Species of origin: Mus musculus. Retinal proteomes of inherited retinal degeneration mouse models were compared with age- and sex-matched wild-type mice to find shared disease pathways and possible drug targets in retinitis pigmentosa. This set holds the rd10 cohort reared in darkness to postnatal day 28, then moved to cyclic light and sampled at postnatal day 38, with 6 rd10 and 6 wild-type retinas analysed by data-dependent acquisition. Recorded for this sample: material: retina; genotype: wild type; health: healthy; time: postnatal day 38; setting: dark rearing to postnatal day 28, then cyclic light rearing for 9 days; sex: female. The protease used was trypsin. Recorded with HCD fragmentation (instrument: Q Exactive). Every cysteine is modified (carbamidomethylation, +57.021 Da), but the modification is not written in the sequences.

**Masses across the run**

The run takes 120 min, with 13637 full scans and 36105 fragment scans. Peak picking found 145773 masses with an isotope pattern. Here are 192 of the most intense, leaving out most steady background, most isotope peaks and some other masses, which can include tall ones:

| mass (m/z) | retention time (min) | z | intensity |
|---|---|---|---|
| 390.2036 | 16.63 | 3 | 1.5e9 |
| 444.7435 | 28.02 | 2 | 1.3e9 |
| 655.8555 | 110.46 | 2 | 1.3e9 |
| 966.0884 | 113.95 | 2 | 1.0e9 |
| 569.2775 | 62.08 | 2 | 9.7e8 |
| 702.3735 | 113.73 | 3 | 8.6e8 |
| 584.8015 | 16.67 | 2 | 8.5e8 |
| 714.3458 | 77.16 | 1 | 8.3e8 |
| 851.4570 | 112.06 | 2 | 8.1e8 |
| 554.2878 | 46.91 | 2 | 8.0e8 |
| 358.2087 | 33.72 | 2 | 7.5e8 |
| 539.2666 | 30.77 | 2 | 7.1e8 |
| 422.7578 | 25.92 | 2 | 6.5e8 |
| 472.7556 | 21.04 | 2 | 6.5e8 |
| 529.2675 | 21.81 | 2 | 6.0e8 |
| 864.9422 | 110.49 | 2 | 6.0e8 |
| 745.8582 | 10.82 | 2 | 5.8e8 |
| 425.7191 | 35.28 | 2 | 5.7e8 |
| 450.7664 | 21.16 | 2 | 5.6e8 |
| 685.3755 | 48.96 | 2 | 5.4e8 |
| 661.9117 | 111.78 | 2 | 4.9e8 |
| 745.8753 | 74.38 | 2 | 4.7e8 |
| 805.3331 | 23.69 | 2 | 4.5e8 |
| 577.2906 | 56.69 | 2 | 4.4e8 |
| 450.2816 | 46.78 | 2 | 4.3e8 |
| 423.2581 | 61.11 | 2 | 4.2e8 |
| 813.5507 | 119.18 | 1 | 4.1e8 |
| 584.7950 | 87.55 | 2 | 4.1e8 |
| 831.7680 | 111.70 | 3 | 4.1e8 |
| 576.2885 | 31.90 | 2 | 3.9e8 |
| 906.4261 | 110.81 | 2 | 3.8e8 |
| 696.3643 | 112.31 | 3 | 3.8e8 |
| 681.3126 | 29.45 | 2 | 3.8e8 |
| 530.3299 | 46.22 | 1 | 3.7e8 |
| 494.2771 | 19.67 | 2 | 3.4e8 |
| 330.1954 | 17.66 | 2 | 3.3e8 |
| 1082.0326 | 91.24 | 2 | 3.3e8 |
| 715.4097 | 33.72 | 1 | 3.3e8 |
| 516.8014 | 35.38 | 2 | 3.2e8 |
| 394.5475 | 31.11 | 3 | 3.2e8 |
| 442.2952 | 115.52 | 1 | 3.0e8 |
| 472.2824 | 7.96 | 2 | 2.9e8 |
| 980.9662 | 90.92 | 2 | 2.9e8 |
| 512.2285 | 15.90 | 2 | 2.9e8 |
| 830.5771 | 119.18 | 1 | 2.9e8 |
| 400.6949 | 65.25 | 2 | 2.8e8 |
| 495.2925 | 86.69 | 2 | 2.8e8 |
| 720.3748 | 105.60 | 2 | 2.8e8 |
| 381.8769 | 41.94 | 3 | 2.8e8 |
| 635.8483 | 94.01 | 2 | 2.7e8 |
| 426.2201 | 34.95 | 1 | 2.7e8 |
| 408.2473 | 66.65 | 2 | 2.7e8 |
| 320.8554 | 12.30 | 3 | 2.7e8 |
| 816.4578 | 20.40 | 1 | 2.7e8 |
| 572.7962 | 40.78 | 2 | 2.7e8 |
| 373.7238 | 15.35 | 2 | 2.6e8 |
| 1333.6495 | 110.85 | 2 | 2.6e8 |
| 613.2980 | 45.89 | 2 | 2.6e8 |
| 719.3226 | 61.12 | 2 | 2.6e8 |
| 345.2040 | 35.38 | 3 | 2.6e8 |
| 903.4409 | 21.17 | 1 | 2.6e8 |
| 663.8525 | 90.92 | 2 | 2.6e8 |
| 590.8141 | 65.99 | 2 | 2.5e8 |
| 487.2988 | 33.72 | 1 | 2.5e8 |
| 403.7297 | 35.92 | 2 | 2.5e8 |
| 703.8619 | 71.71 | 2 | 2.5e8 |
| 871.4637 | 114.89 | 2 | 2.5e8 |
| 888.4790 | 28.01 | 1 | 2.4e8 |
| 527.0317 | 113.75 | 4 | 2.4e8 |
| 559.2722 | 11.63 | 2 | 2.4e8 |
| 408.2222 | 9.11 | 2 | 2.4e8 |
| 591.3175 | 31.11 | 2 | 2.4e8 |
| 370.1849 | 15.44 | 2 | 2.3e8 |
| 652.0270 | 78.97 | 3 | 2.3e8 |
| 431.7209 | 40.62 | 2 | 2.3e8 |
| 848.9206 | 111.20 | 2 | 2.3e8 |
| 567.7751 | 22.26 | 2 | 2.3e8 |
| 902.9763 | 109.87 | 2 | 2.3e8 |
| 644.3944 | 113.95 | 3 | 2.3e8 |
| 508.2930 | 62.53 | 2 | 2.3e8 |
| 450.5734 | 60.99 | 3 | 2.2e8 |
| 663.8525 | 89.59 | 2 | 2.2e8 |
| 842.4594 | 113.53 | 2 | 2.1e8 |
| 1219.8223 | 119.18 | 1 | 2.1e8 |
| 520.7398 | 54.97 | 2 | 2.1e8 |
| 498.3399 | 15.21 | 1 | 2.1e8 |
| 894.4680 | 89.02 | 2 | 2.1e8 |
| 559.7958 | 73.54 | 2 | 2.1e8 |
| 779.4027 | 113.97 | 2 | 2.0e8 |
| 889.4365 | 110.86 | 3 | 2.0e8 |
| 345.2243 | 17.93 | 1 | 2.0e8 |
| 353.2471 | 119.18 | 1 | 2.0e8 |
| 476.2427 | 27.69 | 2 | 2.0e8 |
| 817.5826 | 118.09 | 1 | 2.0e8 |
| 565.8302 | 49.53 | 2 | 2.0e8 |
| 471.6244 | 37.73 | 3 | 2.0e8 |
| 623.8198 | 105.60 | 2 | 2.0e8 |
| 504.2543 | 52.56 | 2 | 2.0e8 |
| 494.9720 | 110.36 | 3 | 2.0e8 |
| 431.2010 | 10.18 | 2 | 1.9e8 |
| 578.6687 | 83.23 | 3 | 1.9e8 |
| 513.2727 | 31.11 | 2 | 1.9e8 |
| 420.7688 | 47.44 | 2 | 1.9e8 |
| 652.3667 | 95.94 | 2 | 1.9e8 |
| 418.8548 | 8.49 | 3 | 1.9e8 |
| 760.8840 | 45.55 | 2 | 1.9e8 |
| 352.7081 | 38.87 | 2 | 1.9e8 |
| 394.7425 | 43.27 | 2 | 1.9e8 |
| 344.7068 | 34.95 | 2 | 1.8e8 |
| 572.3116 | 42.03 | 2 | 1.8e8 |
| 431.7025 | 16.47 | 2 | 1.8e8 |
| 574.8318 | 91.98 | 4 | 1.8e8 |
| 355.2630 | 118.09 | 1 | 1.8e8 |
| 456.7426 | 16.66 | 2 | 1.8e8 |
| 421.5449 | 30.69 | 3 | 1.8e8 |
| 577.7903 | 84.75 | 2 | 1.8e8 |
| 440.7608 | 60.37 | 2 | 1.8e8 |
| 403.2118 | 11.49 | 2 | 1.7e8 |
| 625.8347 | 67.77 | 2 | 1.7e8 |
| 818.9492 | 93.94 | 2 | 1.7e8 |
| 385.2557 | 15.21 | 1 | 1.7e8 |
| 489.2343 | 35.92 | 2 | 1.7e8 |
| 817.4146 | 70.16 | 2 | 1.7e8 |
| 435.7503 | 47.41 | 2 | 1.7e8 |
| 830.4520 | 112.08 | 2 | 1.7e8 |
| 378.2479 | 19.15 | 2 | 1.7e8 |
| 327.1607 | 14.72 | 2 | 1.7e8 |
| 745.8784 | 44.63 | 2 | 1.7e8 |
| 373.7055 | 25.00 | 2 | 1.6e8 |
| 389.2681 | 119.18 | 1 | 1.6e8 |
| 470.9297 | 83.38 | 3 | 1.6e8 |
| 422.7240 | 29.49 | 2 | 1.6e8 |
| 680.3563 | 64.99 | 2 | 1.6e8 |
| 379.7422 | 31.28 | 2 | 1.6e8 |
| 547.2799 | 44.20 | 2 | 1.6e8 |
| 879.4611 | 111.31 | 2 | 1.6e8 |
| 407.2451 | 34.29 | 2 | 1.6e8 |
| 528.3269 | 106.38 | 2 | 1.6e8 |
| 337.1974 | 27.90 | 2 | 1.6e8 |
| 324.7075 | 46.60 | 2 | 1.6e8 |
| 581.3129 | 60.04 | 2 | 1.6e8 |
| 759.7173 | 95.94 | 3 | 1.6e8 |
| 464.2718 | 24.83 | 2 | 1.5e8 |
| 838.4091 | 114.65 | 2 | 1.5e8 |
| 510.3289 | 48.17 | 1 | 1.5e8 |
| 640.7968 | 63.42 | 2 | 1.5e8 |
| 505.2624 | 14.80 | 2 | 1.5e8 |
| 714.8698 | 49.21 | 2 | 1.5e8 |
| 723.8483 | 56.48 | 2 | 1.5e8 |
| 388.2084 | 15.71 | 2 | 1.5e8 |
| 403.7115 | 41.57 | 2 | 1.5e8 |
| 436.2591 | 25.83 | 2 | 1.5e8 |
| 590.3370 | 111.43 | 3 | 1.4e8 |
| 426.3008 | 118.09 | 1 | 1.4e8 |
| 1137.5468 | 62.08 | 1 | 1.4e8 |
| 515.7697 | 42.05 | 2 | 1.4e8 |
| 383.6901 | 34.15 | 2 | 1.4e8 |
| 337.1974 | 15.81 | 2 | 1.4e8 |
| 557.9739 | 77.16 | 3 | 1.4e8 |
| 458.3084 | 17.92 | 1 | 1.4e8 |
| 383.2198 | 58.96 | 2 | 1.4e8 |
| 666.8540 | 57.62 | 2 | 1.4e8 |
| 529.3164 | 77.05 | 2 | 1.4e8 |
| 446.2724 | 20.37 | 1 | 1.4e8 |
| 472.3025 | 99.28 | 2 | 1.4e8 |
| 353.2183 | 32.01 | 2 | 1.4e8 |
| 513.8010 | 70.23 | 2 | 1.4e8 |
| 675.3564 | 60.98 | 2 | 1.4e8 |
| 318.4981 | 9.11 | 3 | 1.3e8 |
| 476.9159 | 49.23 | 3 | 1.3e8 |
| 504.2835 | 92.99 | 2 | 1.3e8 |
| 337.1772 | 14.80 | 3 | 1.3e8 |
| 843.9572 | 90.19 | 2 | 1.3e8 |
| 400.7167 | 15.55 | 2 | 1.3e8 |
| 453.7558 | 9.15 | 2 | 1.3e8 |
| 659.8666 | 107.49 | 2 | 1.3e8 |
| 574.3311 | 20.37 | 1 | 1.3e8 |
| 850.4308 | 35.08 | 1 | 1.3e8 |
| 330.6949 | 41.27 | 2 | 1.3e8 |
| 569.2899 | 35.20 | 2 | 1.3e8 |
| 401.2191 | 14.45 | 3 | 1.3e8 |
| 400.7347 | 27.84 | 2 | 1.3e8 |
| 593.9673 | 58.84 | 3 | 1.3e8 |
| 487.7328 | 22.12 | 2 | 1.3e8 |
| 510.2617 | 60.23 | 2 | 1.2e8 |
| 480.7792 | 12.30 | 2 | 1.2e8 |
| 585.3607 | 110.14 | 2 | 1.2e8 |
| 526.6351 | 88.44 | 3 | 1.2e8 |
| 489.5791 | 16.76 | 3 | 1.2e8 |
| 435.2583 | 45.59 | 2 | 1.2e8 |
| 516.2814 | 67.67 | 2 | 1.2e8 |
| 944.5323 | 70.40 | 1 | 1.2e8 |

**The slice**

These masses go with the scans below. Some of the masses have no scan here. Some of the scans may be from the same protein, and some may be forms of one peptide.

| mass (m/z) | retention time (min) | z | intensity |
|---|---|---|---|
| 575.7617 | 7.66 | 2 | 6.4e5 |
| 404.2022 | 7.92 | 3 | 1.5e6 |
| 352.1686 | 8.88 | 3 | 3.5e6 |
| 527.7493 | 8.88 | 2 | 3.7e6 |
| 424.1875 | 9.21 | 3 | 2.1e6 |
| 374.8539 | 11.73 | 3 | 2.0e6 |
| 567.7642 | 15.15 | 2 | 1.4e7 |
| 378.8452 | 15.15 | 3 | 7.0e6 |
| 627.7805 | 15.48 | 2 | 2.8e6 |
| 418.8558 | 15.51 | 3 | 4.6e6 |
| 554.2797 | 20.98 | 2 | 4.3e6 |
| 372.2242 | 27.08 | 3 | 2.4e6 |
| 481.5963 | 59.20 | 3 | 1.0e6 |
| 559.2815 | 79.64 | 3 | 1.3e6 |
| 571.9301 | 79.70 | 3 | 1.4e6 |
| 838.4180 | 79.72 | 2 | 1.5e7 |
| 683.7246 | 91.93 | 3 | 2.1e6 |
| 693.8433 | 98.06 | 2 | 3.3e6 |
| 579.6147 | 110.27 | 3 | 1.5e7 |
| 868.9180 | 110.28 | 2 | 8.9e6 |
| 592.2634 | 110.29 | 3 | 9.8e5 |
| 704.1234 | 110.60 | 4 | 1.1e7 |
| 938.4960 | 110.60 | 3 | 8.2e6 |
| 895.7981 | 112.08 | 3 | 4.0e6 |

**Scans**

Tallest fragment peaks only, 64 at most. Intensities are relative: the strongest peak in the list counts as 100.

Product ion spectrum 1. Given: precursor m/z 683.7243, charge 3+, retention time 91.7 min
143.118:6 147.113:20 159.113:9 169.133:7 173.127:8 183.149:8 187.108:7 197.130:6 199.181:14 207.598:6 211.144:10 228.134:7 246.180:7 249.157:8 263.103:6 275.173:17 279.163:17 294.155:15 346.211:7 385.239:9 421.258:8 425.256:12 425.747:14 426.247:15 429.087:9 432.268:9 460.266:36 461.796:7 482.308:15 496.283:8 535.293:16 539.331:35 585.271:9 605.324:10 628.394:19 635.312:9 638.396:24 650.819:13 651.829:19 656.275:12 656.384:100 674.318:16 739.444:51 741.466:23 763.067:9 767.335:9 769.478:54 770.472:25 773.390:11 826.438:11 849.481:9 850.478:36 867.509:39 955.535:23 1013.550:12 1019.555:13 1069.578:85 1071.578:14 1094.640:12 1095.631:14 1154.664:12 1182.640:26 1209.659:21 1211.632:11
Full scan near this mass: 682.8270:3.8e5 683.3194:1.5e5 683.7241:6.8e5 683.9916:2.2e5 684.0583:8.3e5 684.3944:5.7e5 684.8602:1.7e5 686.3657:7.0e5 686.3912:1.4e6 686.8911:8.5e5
Putative peptide: RFGVPVIADGGIQTVGHVVK, probability 99%
What each peak is: y1 = 147.113; y2 = 246.180; y3(2+) = 173.127; y4 = 482.308; y5 = 539.331; y6 = 638.396; y7 = 739.444; y8 = 867.509; y11 = 1094.640; y12 = 1209.659; y12(2+) = 605.324; b4 = 460.266; b5(2+) = 279.163; b6 = 656.384; b7 = 769.478; b7(2+) = 385.239; b9 = 955.535; b11 = 1069.578; b11(2+) = 535.293; y8-NH3 = 850.478; y8-NH3(2+) = 425.747; a4 = 432.268; a6 = 628.394; int. VP-CO = 169.133; int. VP = 197.130; int. GGI = 228.134; int. VGH = 294.155; y8-NH3(2+) isotope = 426.247

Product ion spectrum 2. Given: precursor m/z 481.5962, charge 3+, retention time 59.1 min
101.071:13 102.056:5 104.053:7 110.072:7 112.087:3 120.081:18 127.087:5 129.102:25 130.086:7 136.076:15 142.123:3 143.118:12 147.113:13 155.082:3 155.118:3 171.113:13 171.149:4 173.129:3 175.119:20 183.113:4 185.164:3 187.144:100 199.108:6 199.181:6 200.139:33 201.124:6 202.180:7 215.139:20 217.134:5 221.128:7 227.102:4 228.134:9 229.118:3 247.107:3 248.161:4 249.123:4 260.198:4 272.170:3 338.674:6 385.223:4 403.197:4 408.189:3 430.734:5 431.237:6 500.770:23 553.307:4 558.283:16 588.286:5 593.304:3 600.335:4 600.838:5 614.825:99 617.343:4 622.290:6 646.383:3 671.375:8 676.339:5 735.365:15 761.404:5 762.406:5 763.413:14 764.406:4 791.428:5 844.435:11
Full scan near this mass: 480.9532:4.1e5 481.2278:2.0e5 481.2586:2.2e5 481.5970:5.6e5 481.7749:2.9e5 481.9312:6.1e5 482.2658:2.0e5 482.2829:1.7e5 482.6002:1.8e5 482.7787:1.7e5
Putative peptide: TLIDRPAPQFER, probability 99%
What each peak is: y1 = 175.119; y5 = 676.339; y5(2+) = 338.674; y7 = 844.435; y8(2+) = 500.770; y9(2+) = 558.283; y10(2+) = 614.825; b2 = 215.139; a2 = 187.144; int. ID-CO = 201.124; int. ID = 229.118; int. IDR = 385.223; imm(Q) = 101.071; imm(E) = 102.056; imm(R-NH3) = 112.087; imm(F) = 120.081

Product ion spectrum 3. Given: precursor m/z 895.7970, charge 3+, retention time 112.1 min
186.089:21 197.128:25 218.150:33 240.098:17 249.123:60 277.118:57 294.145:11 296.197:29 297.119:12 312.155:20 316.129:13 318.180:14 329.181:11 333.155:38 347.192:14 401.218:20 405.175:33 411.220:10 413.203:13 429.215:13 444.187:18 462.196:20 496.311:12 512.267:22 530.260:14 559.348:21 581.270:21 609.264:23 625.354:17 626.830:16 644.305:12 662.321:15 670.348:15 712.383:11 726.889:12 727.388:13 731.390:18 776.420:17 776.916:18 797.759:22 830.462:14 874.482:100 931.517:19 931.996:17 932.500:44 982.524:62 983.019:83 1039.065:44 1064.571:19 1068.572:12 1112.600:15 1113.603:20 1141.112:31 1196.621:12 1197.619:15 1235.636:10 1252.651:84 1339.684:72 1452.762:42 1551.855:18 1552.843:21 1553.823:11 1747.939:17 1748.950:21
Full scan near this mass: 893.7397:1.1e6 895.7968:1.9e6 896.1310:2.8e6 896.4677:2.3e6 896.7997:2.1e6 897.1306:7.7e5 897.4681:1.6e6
Putative peptide: FEQGFITDPVVLSPSHTVGDVLEAK, probability 99%
What each peak is: y2 = 218.150; y3 = 347.192; y5 = 559.348; y7 = 731.390; y8 = 830.462; y9 = 931.517; y10 = 1068.572; y12 = 1252.651; y12(2+) = 626.830; y13 = 1339.684; y13(2+) = 670.348; y14 = 1452.762; y14(2+) = 726.889; y15 = 1551.855; y15(2+) = 776.420; y17 = 1747.939; y17(2+) = 874.482; y18(2+) = 931.996; y19(2+) = 982.524; y20(2+) = 1039.065; y21(2+) = 1112.600; y22(2+) = 1141.112; b2 = 277.118; b3 = 405.175; b4 = 462.196; b5 = 609.264; y3-H2O = 329.181; y12-NH3 = 1235.636; y23-NH3(2+) = 1196.621; b4-H2O = 444.187; a2 = 249.123; a5 = 581.270; int. QG = 186.089; int. PV = 197.128; int. PVV = 296.197; int. DPV = 312.155; int. GFI = 318.180; int. QGF = 333.155; int. DPVV = 411.220; int. TDPV = 413.203; int. PVVLS = 496.311; y14(2+) isotope = 727.388; y15(2+) isotope = 776.916; y19(2+) isotope = 983.019; y17 isotope = 1748.950

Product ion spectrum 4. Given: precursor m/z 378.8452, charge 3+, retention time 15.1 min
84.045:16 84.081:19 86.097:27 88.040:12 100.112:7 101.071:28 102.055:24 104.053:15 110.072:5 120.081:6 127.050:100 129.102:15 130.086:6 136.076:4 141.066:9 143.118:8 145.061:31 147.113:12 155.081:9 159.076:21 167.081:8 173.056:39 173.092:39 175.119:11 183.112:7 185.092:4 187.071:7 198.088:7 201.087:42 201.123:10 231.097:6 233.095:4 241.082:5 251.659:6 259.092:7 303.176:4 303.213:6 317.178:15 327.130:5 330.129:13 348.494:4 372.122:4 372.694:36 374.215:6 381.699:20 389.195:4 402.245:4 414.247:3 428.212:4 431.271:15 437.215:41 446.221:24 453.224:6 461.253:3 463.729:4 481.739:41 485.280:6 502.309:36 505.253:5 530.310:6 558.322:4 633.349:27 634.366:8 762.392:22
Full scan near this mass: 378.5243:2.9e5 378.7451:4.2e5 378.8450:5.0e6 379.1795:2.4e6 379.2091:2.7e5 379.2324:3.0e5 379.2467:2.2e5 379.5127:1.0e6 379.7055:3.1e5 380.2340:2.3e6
Putative peptide: GDAEEMAQRK, probability 99%
What each peak is: y1 = 147.113; y2 = 303.213; y3 = 431.271; y4 = 502.309; y4(2+) = 251.659; y5 = 633.349; y5(2+) = 317.178; y6 = 762.392; y6(2+) = 381.699; y7(2+) = 446.221; y8(2+) = 481.739; b2 = 173.056; y1-H2O = 129.102; y1-NH3 = 130.086; y3-NH3 = 414.247; y4-NH3 = 485.280; y6-H2O(2+) = 372.694; y7-H2O(2+) = 437.215; a2 = 145.061; int. DA-CO = 159.076; int. AE-CO = 173.092; int. DA = 187.071; int. AE = 201.087; int. EE-CO = 231.097; int. EE-H2O = 241.082; int. EE = 259.092; int. AEE = 330.129; imm(E-H2O) = 84.045; imm(K-NH3) = 84.081; imm(D) = 88.040; imm(Q) = 101.071; imm(E) = 102.055; imm(M) = 104.053

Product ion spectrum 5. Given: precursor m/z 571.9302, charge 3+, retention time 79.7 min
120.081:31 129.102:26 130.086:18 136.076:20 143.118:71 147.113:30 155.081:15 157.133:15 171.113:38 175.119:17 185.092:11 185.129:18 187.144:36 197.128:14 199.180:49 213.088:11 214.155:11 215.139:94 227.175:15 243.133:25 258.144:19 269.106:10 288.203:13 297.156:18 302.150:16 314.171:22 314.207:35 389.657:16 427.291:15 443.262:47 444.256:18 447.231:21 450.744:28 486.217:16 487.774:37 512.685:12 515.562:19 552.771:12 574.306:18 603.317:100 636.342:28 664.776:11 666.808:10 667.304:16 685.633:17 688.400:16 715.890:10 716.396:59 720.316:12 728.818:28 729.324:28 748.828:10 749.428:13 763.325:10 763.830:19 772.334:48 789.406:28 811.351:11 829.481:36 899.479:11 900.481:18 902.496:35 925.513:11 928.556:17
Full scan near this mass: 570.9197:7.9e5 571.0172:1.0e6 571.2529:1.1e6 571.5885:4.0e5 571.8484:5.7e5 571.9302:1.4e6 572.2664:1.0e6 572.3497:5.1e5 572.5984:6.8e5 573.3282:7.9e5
Putative peptide: unknown

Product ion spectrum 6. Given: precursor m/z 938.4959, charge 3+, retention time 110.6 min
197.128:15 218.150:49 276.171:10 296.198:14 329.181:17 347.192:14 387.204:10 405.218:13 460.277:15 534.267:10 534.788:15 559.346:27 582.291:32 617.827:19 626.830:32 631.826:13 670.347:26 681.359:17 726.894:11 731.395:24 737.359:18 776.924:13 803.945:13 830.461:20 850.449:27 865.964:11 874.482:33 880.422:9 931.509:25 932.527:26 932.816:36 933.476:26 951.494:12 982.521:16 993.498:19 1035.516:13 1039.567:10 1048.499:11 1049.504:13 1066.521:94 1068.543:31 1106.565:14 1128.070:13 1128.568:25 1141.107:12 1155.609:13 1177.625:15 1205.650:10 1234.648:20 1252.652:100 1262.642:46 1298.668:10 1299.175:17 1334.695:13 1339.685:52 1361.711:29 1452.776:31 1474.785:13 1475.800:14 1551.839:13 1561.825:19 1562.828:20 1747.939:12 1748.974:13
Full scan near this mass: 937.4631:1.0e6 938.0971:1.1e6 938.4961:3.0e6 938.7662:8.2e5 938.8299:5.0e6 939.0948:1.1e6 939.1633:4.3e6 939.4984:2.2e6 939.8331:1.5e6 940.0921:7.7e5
Against scan 3, this peptide measures about 128.10 Da heavier. Recurring here: that scan's y13, y13(2+), y14, y14(2+), y15, y17(2+), y19(2+) and y22(2+). Shifted by that mass: scan 3's b5 to 737.359 (b6 here).
Putative peptide: KFEQGFITDPVVLSPSHTVGDVLEAK, probability 99%
What each peak is: y2 = 218.150; y3 = 347.192; y4 = 460.277; y5 = 559.346; y7 = 731.395; y8 = 830.461; y9 = 931.509; y10(2+) = 534.788; y11 = 1155.609; y12 = 1252.652; y12(2+) = 626.830; y13 = 1339.685; y13(2+) = 670.347; y14 = 1452.776; y14(2+) = 726.894; y15 = 1551.839; y17(2+) = 874.482; y19(2+) = 982.521; y22(2+) = 1141.107; b2 = 276.171; b6 = 737.359; b7 = 850.449; b8 = 951.494; b9 = 1066.521; b10(2+) = 582.291; b11 = 1262.642; b11(2+) = 631.826; b12 = 1361.711; b12(2+) = 681.359; b13 = 1474.785; b14 = 1561.825; b21(2+) = 1128.070; b24(2+) = 1298.668; y3-H2O = 329.181; y12-H2O = 1234.648; y12-H2O(2+) = 617.827; y17-NH3(2+) = 865.964; b3-H2O = 387.204; b8-H2O = 933.476; b9-NH3 = 1049.504; parent-NH3(3+) = 932.816; int. PV = 197.128; int. PVV = 296.198; b21(2+) isotope = 1128.568; b24(2+) isotope = 1299.175; b13 isotope = 1475.800; b14 isotope = 1562.828

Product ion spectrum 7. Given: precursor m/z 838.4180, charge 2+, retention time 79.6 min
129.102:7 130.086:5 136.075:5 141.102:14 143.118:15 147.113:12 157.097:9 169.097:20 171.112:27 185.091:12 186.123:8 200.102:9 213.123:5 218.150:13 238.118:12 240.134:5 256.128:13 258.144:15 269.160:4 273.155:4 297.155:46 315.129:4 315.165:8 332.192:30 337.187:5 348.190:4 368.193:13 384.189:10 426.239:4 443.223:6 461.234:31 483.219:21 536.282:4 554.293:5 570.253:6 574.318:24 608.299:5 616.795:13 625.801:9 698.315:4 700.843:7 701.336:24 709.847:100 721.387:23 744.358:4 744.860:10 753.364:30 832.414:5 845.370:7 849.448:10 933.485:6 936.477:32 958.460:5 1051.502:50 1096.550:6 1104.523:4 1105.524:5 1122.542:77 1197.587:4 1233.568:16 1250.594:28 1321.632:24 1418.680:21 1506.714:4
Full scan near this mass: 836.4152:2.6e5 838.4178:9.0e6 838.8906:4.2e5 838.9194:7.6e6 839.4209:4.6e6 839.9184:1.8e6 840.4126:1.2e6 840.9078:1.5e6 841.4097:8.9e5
Putative peptide: GLSPAQADSQFLENAK, probability 99%
What each peak is: y1 = 147.113; y2 = 218.150; y3 = 332.192; y4 = 461.234; y5 = 574.318; y6 = 721.387; y7 = 849.448; y8 = 936.477; y9 = 1051.502; y10 = 1122.542; y11 = 1250.594; y11(2+) = 625.801; y12 = 1321.632; y13 = 1418.680; y13(2+) = 709.847; y14(2+) = 753.364; b2 = 171.112; b3 = 258.144; b6 = 554.293; y1-H2O = 129.102; y1-NH3 = 130.086; y3-NH3 = 315.165; y4-H2O = 443.223; y7-NH3 = 832.414; y10-H2O = 1104.523; y11-NH3 = 1233.568; y11-H2O(2+) = 616.795; y13-H2O(2+) = 700.843; y13-NH3(2+) = 701.336; y14-H2O(2+) = 744.358; b3-H2O = 240.134; b4-H2O = 337.187; b6-H2O = 536.282; b7-NH3 = 608.299; b12-H2O = 1197.587; a2 = 143.118; int. PA-CO = 141.102; int. SP-CO = 157.097; int. PA = 169.097; int. SP = 185.091; int. AQ = 200.102; int. SPA-H2O = 238.118; int. SPA = 256.128; int. PAQ = 297.155; int. QAD = 315.129; int. PAQA = 368.193; int. SPAQ = 384.189; int. PAQAD = 483.219; int. PAQADS = 570.253; y10-H2O isotope = 1105.524

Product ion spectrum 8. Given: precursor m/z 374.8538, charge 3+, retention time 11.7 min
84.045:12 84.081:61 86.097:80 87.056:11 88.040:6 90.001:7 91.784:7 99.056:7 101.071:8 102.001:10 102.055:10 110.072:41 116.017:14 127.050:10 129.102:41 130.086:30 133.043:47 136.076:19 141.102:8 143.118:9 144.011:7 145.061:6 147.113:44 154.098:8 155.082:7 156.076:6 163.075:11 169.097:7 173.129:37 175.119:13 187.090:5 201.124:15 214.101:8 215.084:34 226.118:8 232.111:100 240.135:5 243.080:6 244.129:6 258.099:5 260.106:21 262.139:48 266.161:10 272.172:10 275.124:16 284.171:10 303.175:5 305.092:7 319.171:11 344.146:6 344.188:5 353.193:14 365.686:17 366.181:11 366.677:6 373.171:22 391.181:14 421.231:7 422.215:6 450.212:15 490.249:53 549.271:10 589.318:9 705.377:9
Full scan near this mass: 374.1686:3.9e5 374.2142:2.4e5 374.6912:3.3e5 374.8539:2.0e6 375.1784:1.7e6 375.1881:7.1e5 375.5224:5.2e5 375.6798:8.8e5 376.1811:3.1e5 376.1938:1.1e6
Putative peptide: CGSLGNIHHK, probability 75%
What each peak is: y1 = 147.113; y2 = 284.171; y3 = 421.231; y6 = 705.377; y6(2+) = 353.193; b3 = 305.092; y1-H2O = 129.102; y1-NH3 = 130.086; y2-H2O = 266.161; a1 = 133.043; int. GNIH = 422.215; imm(K-NH3) = 84.081; imm(L/I) = 86.097; imm(N) = 87.056; imm(H) = 110.072

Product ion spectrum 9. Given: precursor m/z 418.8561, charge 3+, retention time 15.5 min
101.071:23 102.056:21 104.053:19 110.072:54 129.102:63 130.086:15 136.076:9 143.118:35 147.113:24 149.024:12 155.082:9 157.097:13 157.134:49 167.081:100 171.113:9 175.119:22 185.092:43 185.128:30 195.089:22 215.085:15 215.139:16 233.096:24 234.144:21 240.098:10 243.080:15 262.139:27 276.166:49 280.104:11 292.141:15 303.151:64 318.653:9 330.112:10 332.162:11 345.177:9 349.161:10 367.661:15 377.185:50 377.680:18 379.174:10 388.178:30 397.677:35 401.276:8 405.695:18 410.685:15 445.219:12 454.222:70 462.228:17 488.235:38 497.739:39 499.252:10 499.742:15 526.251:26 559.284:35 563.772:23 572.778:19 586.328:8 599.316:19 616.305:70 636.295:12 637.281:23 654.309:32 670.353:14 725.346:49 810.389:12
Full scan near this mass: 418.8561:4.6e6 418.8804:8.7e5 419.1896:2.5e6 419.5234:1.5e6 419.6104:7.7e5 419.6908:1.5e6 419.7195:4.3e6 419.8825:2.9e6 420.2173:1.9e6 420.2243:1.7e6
Putative peptide: EMSPGHGPGETR, probability 99%
What each peak is: y1 = 175.119; y2 = 276.166; y4 = 462.228; y5 = 559.284; y6 = 616.305; y7(2+) = 377.185; y8 = 810.389; y8(2+) = 405.695; y9(2+) = 454.222; y9(3+) = 303.151; y10(2+) = 497.739; y10(3+) = 332.162; y3-NH3 = 388.178; y9-H2O(2+) = 445.219; b2-H2O = 243.080; b3-H2O = 330.112; a1 = 102.056; a2 = 233.096; int. PGH = 292.141; int. PGHG = 349.161; int. SPGH = 379.174; imm(M) = 104.053; imm(H) = 110.072

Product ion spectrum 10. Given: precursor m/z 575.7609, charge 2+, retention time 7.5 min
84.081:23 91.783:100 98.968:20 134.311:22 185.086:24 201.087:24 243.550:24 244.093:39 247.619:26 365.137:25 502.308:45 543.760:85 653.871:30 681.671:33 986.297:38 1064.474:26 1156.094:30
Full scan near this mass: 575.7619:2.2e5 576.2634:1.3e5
Putative peptide: GDAEEM(+15.99)AQRK, probability 60%
What each peak is: y4 = 502.308; b3 = 244.093; parent-CH4SO(2+) = 543.760; imm(K-NH3) = 84.081

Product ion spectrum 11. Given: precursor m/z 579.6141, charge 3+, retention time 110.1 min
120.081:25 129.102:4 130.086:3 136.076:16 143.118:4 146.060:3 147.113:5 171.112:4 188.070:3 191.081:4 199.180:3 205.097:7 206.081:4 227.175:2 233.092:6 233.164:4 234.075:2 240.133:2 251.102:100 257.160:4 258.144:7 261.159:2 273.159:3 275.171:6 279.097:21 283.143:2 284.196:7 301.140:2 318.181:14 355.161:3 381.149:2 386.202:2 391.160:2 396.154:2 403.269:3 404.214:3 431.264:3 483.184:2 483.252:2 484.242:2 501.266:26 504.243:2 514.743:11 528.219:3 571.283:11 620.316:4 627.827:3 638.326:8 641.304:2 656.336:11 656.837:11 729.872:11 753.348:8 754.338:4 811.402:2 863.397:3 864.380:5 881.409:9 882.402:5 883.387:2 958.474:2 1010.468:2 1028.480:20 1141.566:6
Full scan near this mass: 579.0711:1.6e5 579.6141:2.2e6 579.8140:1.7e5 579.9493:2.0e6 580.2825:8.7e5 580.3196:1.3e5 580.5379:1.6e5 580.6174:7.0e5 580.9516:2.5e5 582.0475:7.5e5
Putative peptide: DYFGLLFQDHPEQK, probability 99%
What each peak is: y1 = 147.113; y2 = 275.171; y3 = 404.214; y4 = 501.266; y5 = 638.326; y6 = 753.348; y7 = 881.409; y8 = 1028.480; y8(2+) = 514.743; y9 = 1141.566; y9(2+) = 571.283; y10(2+) = 627.827; y11(2+) = 656.336; y12(2+) = 729.872; y13(2+) = 811.402; b2 = 279.097; b4 = 483.184; y1-H2O = 129.102; y1-NH3 = 130.086; y2-H2O = 257.160; y2-NH3 = 258.144; y3-H2O = 386.202; y4-H2O = 483.252; y4-NH3 = 484.242; y5-H2O = 620.316; y7-H2O = 863.397; y7-NH3 = 864.380; y8-H2O = 1010.468; a2 = 251.102; int. GL-CO = 143.118; int. GL = 171.112; int. LL-CO = 199.180; int. FG = 205.097; int. LL = 227.175; int. LF-CO = 233.164; int. LF = 261.159; int. GLL = 284.196; int. FGL = 318.181; int. PEQ = 355.161; int. QDH = 381.149; int. FQD = 391.160; int. FGLL = 431.264; int. LFQD = 504.243; int. FQDH = 528.219; imm(F) = 120.081; imm(Y) = 136.076; y11(2+) isotope = 656.837

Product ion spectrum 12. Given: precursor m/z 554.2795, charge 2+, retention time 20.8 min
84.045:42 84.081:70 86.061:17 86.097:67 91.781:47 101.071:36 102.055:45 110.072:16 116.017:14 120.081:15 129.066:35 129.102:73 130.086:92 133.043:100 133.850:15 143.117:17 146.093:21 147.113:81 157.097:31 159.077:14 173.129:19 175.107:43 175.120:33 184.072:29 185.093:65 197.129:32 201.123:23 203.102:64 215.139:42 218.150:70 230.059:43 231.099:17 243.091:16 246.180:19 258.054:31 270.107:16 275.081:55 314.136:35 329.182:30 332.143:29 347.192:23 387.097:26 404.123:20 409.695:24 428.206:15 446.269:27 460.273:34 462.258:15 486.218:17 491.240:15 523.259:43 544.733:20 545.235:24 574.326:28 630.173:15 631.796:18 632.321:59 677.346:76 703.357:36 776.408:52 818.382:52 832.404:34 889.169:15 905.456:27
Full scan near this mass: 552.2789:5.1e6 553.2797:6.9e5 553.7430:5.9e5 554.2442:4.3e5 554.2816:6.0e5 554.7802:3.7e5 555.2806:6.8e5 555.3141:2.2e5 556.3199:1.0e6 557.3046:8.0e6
Putative peptide: TTEVGSASEVK, probability 99%
What each peak is: y1 = 147.113; y2 = 246.180; y4 = 462.258; y7 = 677.346; y8 = 776.408; y9 = 905.456; b2 = 203.102; b3 = 332.143; y1-H2O = 129.102; y1-NH3 = 130.086; b2-H2O = 185.093; b3-H2O = 314.136; a2 = 175.107; imm(E-H2O) = 84.045; imm(K-NH3) = 84.081; imm(E) = 102.055

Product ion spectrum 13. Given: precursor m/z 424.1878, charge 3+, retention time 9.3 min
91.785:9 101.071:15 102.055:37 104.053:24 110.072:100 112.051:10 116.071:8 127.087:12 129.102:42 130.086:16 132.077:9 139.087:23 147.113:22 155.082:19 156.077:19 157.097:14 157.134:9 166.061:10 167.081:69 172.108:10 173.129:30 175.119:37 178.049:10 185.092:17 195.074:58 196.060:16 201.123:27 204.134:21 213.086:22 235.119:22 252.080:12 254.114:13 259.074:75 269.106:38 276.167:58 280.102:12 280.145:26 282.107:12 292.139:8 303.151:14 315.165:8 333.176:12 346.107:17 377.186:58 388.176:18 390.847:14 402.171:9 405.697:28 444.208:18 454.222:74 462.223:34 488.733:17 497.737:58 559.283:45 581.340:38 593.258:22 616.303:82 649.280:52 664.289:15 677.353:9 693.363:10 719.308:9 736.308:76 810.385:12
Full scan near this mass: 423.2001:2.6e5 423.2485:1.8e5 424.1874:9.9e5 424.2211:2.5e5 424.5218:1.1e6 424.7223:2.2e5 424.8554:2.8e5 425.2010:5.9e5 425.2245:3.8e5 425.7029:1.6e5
Against scan 9, this peptide measures about 16.00 Da heavier. Recurring here: that scan's y5, y6, y7(2+), y8, y8(2+), y9(2+), y9(3+) and y10(2+).
Putative peptide: EM(+15.99)SPGHGPGETR, probability 99%
What each peak is: y1 = 175.119; y2 = 276.167; y5 = 559.283; y5(2+) = 280.145; y6 = 616.303; y7(2+) = 377.186; y8 = 810.385; y8(2+) = 405.697; y9(2+) = 454.222; y9(3+) = 303.151; y10(2+) = 497.737; y10-H2O(2+) = 488.733; b2-CH4SO = 213.086; b2-H2O = 259.074; b3-H2O = 346.107; a1 = 102.055; int. PG-CO = 127.087; int. PG = 155.082; int. SP-CO = 157.097; int. SP-H2O = 167.081; int. SP = 185.092; int. PGH = 292.139; imm(M) = 104.053; imm(H) = 110.072

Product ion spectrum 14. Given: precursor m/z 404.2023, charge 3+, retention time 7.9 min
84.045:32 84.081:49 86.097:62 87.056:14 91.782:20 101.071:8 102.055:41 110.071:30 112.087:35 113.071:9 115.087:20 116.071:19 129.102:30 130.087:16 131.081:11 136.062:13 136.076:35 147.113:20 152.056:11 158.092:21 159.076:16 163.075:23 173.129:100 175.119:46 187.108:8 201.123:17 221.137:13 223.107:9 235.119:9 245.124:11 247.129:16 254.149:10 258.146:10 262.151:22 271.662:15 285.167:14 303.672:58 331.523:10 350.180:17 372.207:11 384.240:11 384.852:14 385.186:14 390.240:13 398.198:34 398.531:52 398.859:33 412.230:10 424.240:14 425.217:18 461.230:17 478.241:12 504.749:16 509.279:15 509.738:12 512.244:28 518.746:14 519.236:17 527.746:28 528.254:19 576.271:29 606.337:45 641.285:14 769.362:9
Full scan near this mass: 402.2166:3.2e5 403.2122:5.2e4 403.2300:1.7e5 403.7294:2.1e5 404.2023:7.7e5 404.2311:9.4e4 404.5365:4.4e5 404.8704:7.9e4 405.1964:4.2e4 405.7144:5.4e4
Putative peptide: RQREESYSR, probability 99%
What each peak is: y1 = 175.119; y2 = 262.151; y3 = 425.217; y4 = 512.244; y5 = 641.285; y8(2+) = 527.746; b2 = 285.167; b3(2+) = 221.137; b5(2+) = 350.180; b8(2+) = 518.746; y1-NH3 = 158.092; y2-NH3 = 245.124; y8-NH3(2+) = 519.236; b3-NH3 = 424.240; b6-NH3 = 769.362; b6-NH3(2+) = 385.186; b8-H2O(2+) = 509.738; parent-H2O(3+) = 398.198; parent-NH3(3+) = 398.531; imm(E-H2O) = 84.045; imm(Q) = 101.071; imm(E) = 102.055; imm(R-NH3) = 112.087; imm(Y) = 136.076

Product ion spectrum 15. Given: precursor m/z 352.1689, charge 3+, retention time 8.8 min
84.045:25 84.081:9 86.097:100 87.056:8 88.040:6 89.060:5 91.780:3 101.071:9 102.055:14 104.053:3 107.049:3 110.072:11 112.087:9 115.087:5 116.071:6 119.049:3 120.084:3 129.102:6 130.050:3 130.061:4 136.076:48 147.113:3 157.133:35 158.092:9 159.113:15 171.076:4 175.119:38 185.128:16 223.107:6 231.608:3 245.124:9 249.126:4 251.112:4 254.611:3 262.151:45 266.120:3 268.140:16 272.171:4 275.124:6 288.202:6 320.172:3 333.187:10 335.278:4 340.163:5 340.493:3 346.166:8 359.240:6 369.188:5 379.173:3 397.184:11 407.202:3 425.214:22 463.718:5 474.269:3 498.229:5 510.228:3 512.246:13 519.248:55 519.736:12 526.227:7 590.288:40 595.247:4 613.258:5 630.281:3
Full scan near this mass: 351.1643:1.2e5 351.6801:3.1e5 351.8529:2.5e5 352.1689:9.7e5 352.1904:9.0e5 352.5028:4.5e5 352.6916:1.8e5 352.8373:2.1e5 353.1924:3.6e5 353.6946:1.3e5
Relative to scan 14, this peptide measures about 156.10 Da lighter. Shared peaks include that scan's y1, y2, y3 and y4.
Putative peptide: QREESYSR, probability 99%
What each peak is: y1 = 175.119; y2 = 262.151; y3 = 425.214; y4 = 512.246; y7(2+) = 463.718; b5 = 630.281; y1-NH3 = 158.092; y2-NH3 = 245.124; y3-H2O = 407.202; b2-NH3 = 268.140; b4-NH3 = 526.227; b5-NH3 = 613.258; a1 = 101.071; parent-H2O(3+) = 346.166; imm(E-H2O) = 84.045; imm(E) = 102.055; imm(R-NH3) = 112.087; imm(Y) = 136.076

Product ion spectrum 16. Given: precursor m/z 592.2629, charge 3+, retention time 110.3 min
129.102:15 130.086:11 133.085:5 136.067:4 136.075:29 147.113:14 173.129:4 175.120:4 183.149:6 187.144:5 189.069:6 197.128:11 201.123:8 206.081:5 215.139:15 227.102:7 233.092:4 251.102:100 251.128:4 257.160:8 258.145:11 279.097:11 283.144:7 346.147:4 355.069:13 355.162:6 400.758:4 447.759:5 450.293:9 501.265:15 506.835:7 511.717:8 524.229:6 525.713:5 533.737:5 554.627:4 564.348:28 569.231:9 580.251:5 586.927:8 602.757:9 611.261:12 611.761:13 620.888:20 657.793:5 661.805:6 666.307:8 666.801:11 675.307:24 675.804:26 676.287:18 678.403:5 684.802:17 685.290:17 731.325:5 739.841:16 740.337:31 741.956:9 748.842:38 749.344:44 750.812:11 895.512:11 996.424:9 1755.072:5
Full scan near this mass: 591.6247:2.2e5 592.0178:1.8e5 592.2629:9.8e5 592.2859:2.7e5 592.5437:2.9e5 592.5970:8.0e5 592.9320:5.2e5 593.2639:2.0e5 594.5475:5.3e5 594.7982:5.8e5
Putative peptide: DYFGLLFQDHPEQK and a calcium ion in place of two protons (+37.947 Da), position not fixed by the fragments, probability 40%
What each peak is: y1 = 147.113; y4 = 501.265; y11(2+) = 675.307; y12(2+) = 748.842; b2 = 279.097; b12(2+) = 750.812; y1-H2O = 129.102; y1-NH3 = 130.086; y2-H2O = 257.160; y2-NH3 = 258.145; y11-H2O(2+) = 666.307; y11-NH3(2+) = 666.801; y12-H2O(2+) = 739.841; y12-NH3(2+) = 740.337; a2 = 251.102; int. PE = 227.102; int. PEQ = 355.162; imm(Y) = 136.075; y11(2+) isotope = 675.804; y12(2+) isotope = 749.344

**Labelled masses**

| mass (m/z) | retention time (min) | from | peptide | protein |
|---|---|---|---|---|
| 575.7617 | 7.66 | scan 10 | GDAEEM(+15.99)AQRK (uncertain) | Epb41l2, if the peptide is right |
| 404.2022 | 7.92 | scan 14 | RQREESYSR | Sfpq |
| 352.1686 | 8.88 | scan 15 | QREESYSR | Sfpq |
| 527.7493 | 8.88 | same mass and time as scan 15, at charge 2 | QREESYSR | Sfpq |
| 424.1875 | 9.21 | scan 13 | EM(+15.99)SPGHGPGETR | Epb41l2 |
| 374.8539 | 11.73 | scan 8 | CGSLGNIHHK (uncertain) | Mapt, if the peptide is right |
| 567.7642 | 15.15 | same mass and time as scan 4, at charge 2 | GDAEEMAQRK | Epb41l2 |
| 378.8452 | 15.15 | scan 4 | GDAEEMAQRK | Epb41l2 |
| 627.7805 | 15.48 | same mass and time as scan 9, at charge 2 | EMSPGHGPGETR | Epb41l2 |
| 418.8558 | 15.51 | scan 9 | EMSPGHGPGETR | Epb41l2 |
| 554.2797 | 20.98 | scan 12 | TTEVGSASEVK | Epb41l2 |
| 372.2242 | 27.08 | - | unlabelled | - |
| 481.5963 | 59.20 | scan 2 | TLIDRPAPQFER | Epb41l2 |
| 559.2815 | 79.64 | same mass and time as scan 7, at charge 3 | GLSPAQADSQFLENAK | Epb41l2 |
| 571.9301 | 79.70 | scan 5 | unlabelled | - |
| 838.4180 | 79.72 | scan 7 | GLSPAQADSQFLENAK | Epb41l2 |
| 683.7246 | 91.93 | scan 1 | RFGVPVIADGGIQTVGHVVK | Impdh1 |
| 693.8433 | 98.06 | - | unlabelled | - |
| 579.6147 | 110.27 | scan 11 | DYFGLLFQDHPEQK | Epb41l2 |
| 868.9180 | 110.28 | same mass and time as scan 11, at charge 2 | DYFGLLFQDHPEQK | Epb41l2 |
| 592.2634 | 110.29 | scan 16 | DYFGLLFQDHPEQK, carrying a calcium ion in place of two protons (+37.947 Da) at an undetermined site (only a guess) | Epb41l2, if the peptide is right |
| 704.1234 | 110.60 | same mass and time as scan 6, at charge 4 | KFEQGFITDPVVLSPSHTVGDVLEAK | Impdh1 |
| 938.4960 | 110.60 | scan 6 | KFEQGFITDPVVLSPSHTVGDVLEAK | Impdh1 |
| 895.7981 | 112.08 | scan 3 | FEQGFITDPVVLSPSHTVGDVLEAK | Impdh1 |

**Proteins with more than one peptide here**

- Scans 1, 3 and 6: 3 peptides of Inosine-5'-monophosphate dehydrogenase 1 (Impdh1, P50096). These scans cover residues 109-134 and 356-375 of its 514 residues.
- Scans 2, 4, 7, 9, 11, 12 and 13: 6 peptides of Band 4.1-like protein 2 (Epb41l2, O70318). These scans cover residues 2-12, 126-135, 250-263, 377-392, 523-534 and 696-707 of its 988 residues. Scans 10 and 16 may belong here too.
- Scans 14 and 15: 2 peptides of Splicing factor, proline- and glutamine-rich (Sfpq, Q8VIJ6). These scans cover residues 583-591 of its 699 residues.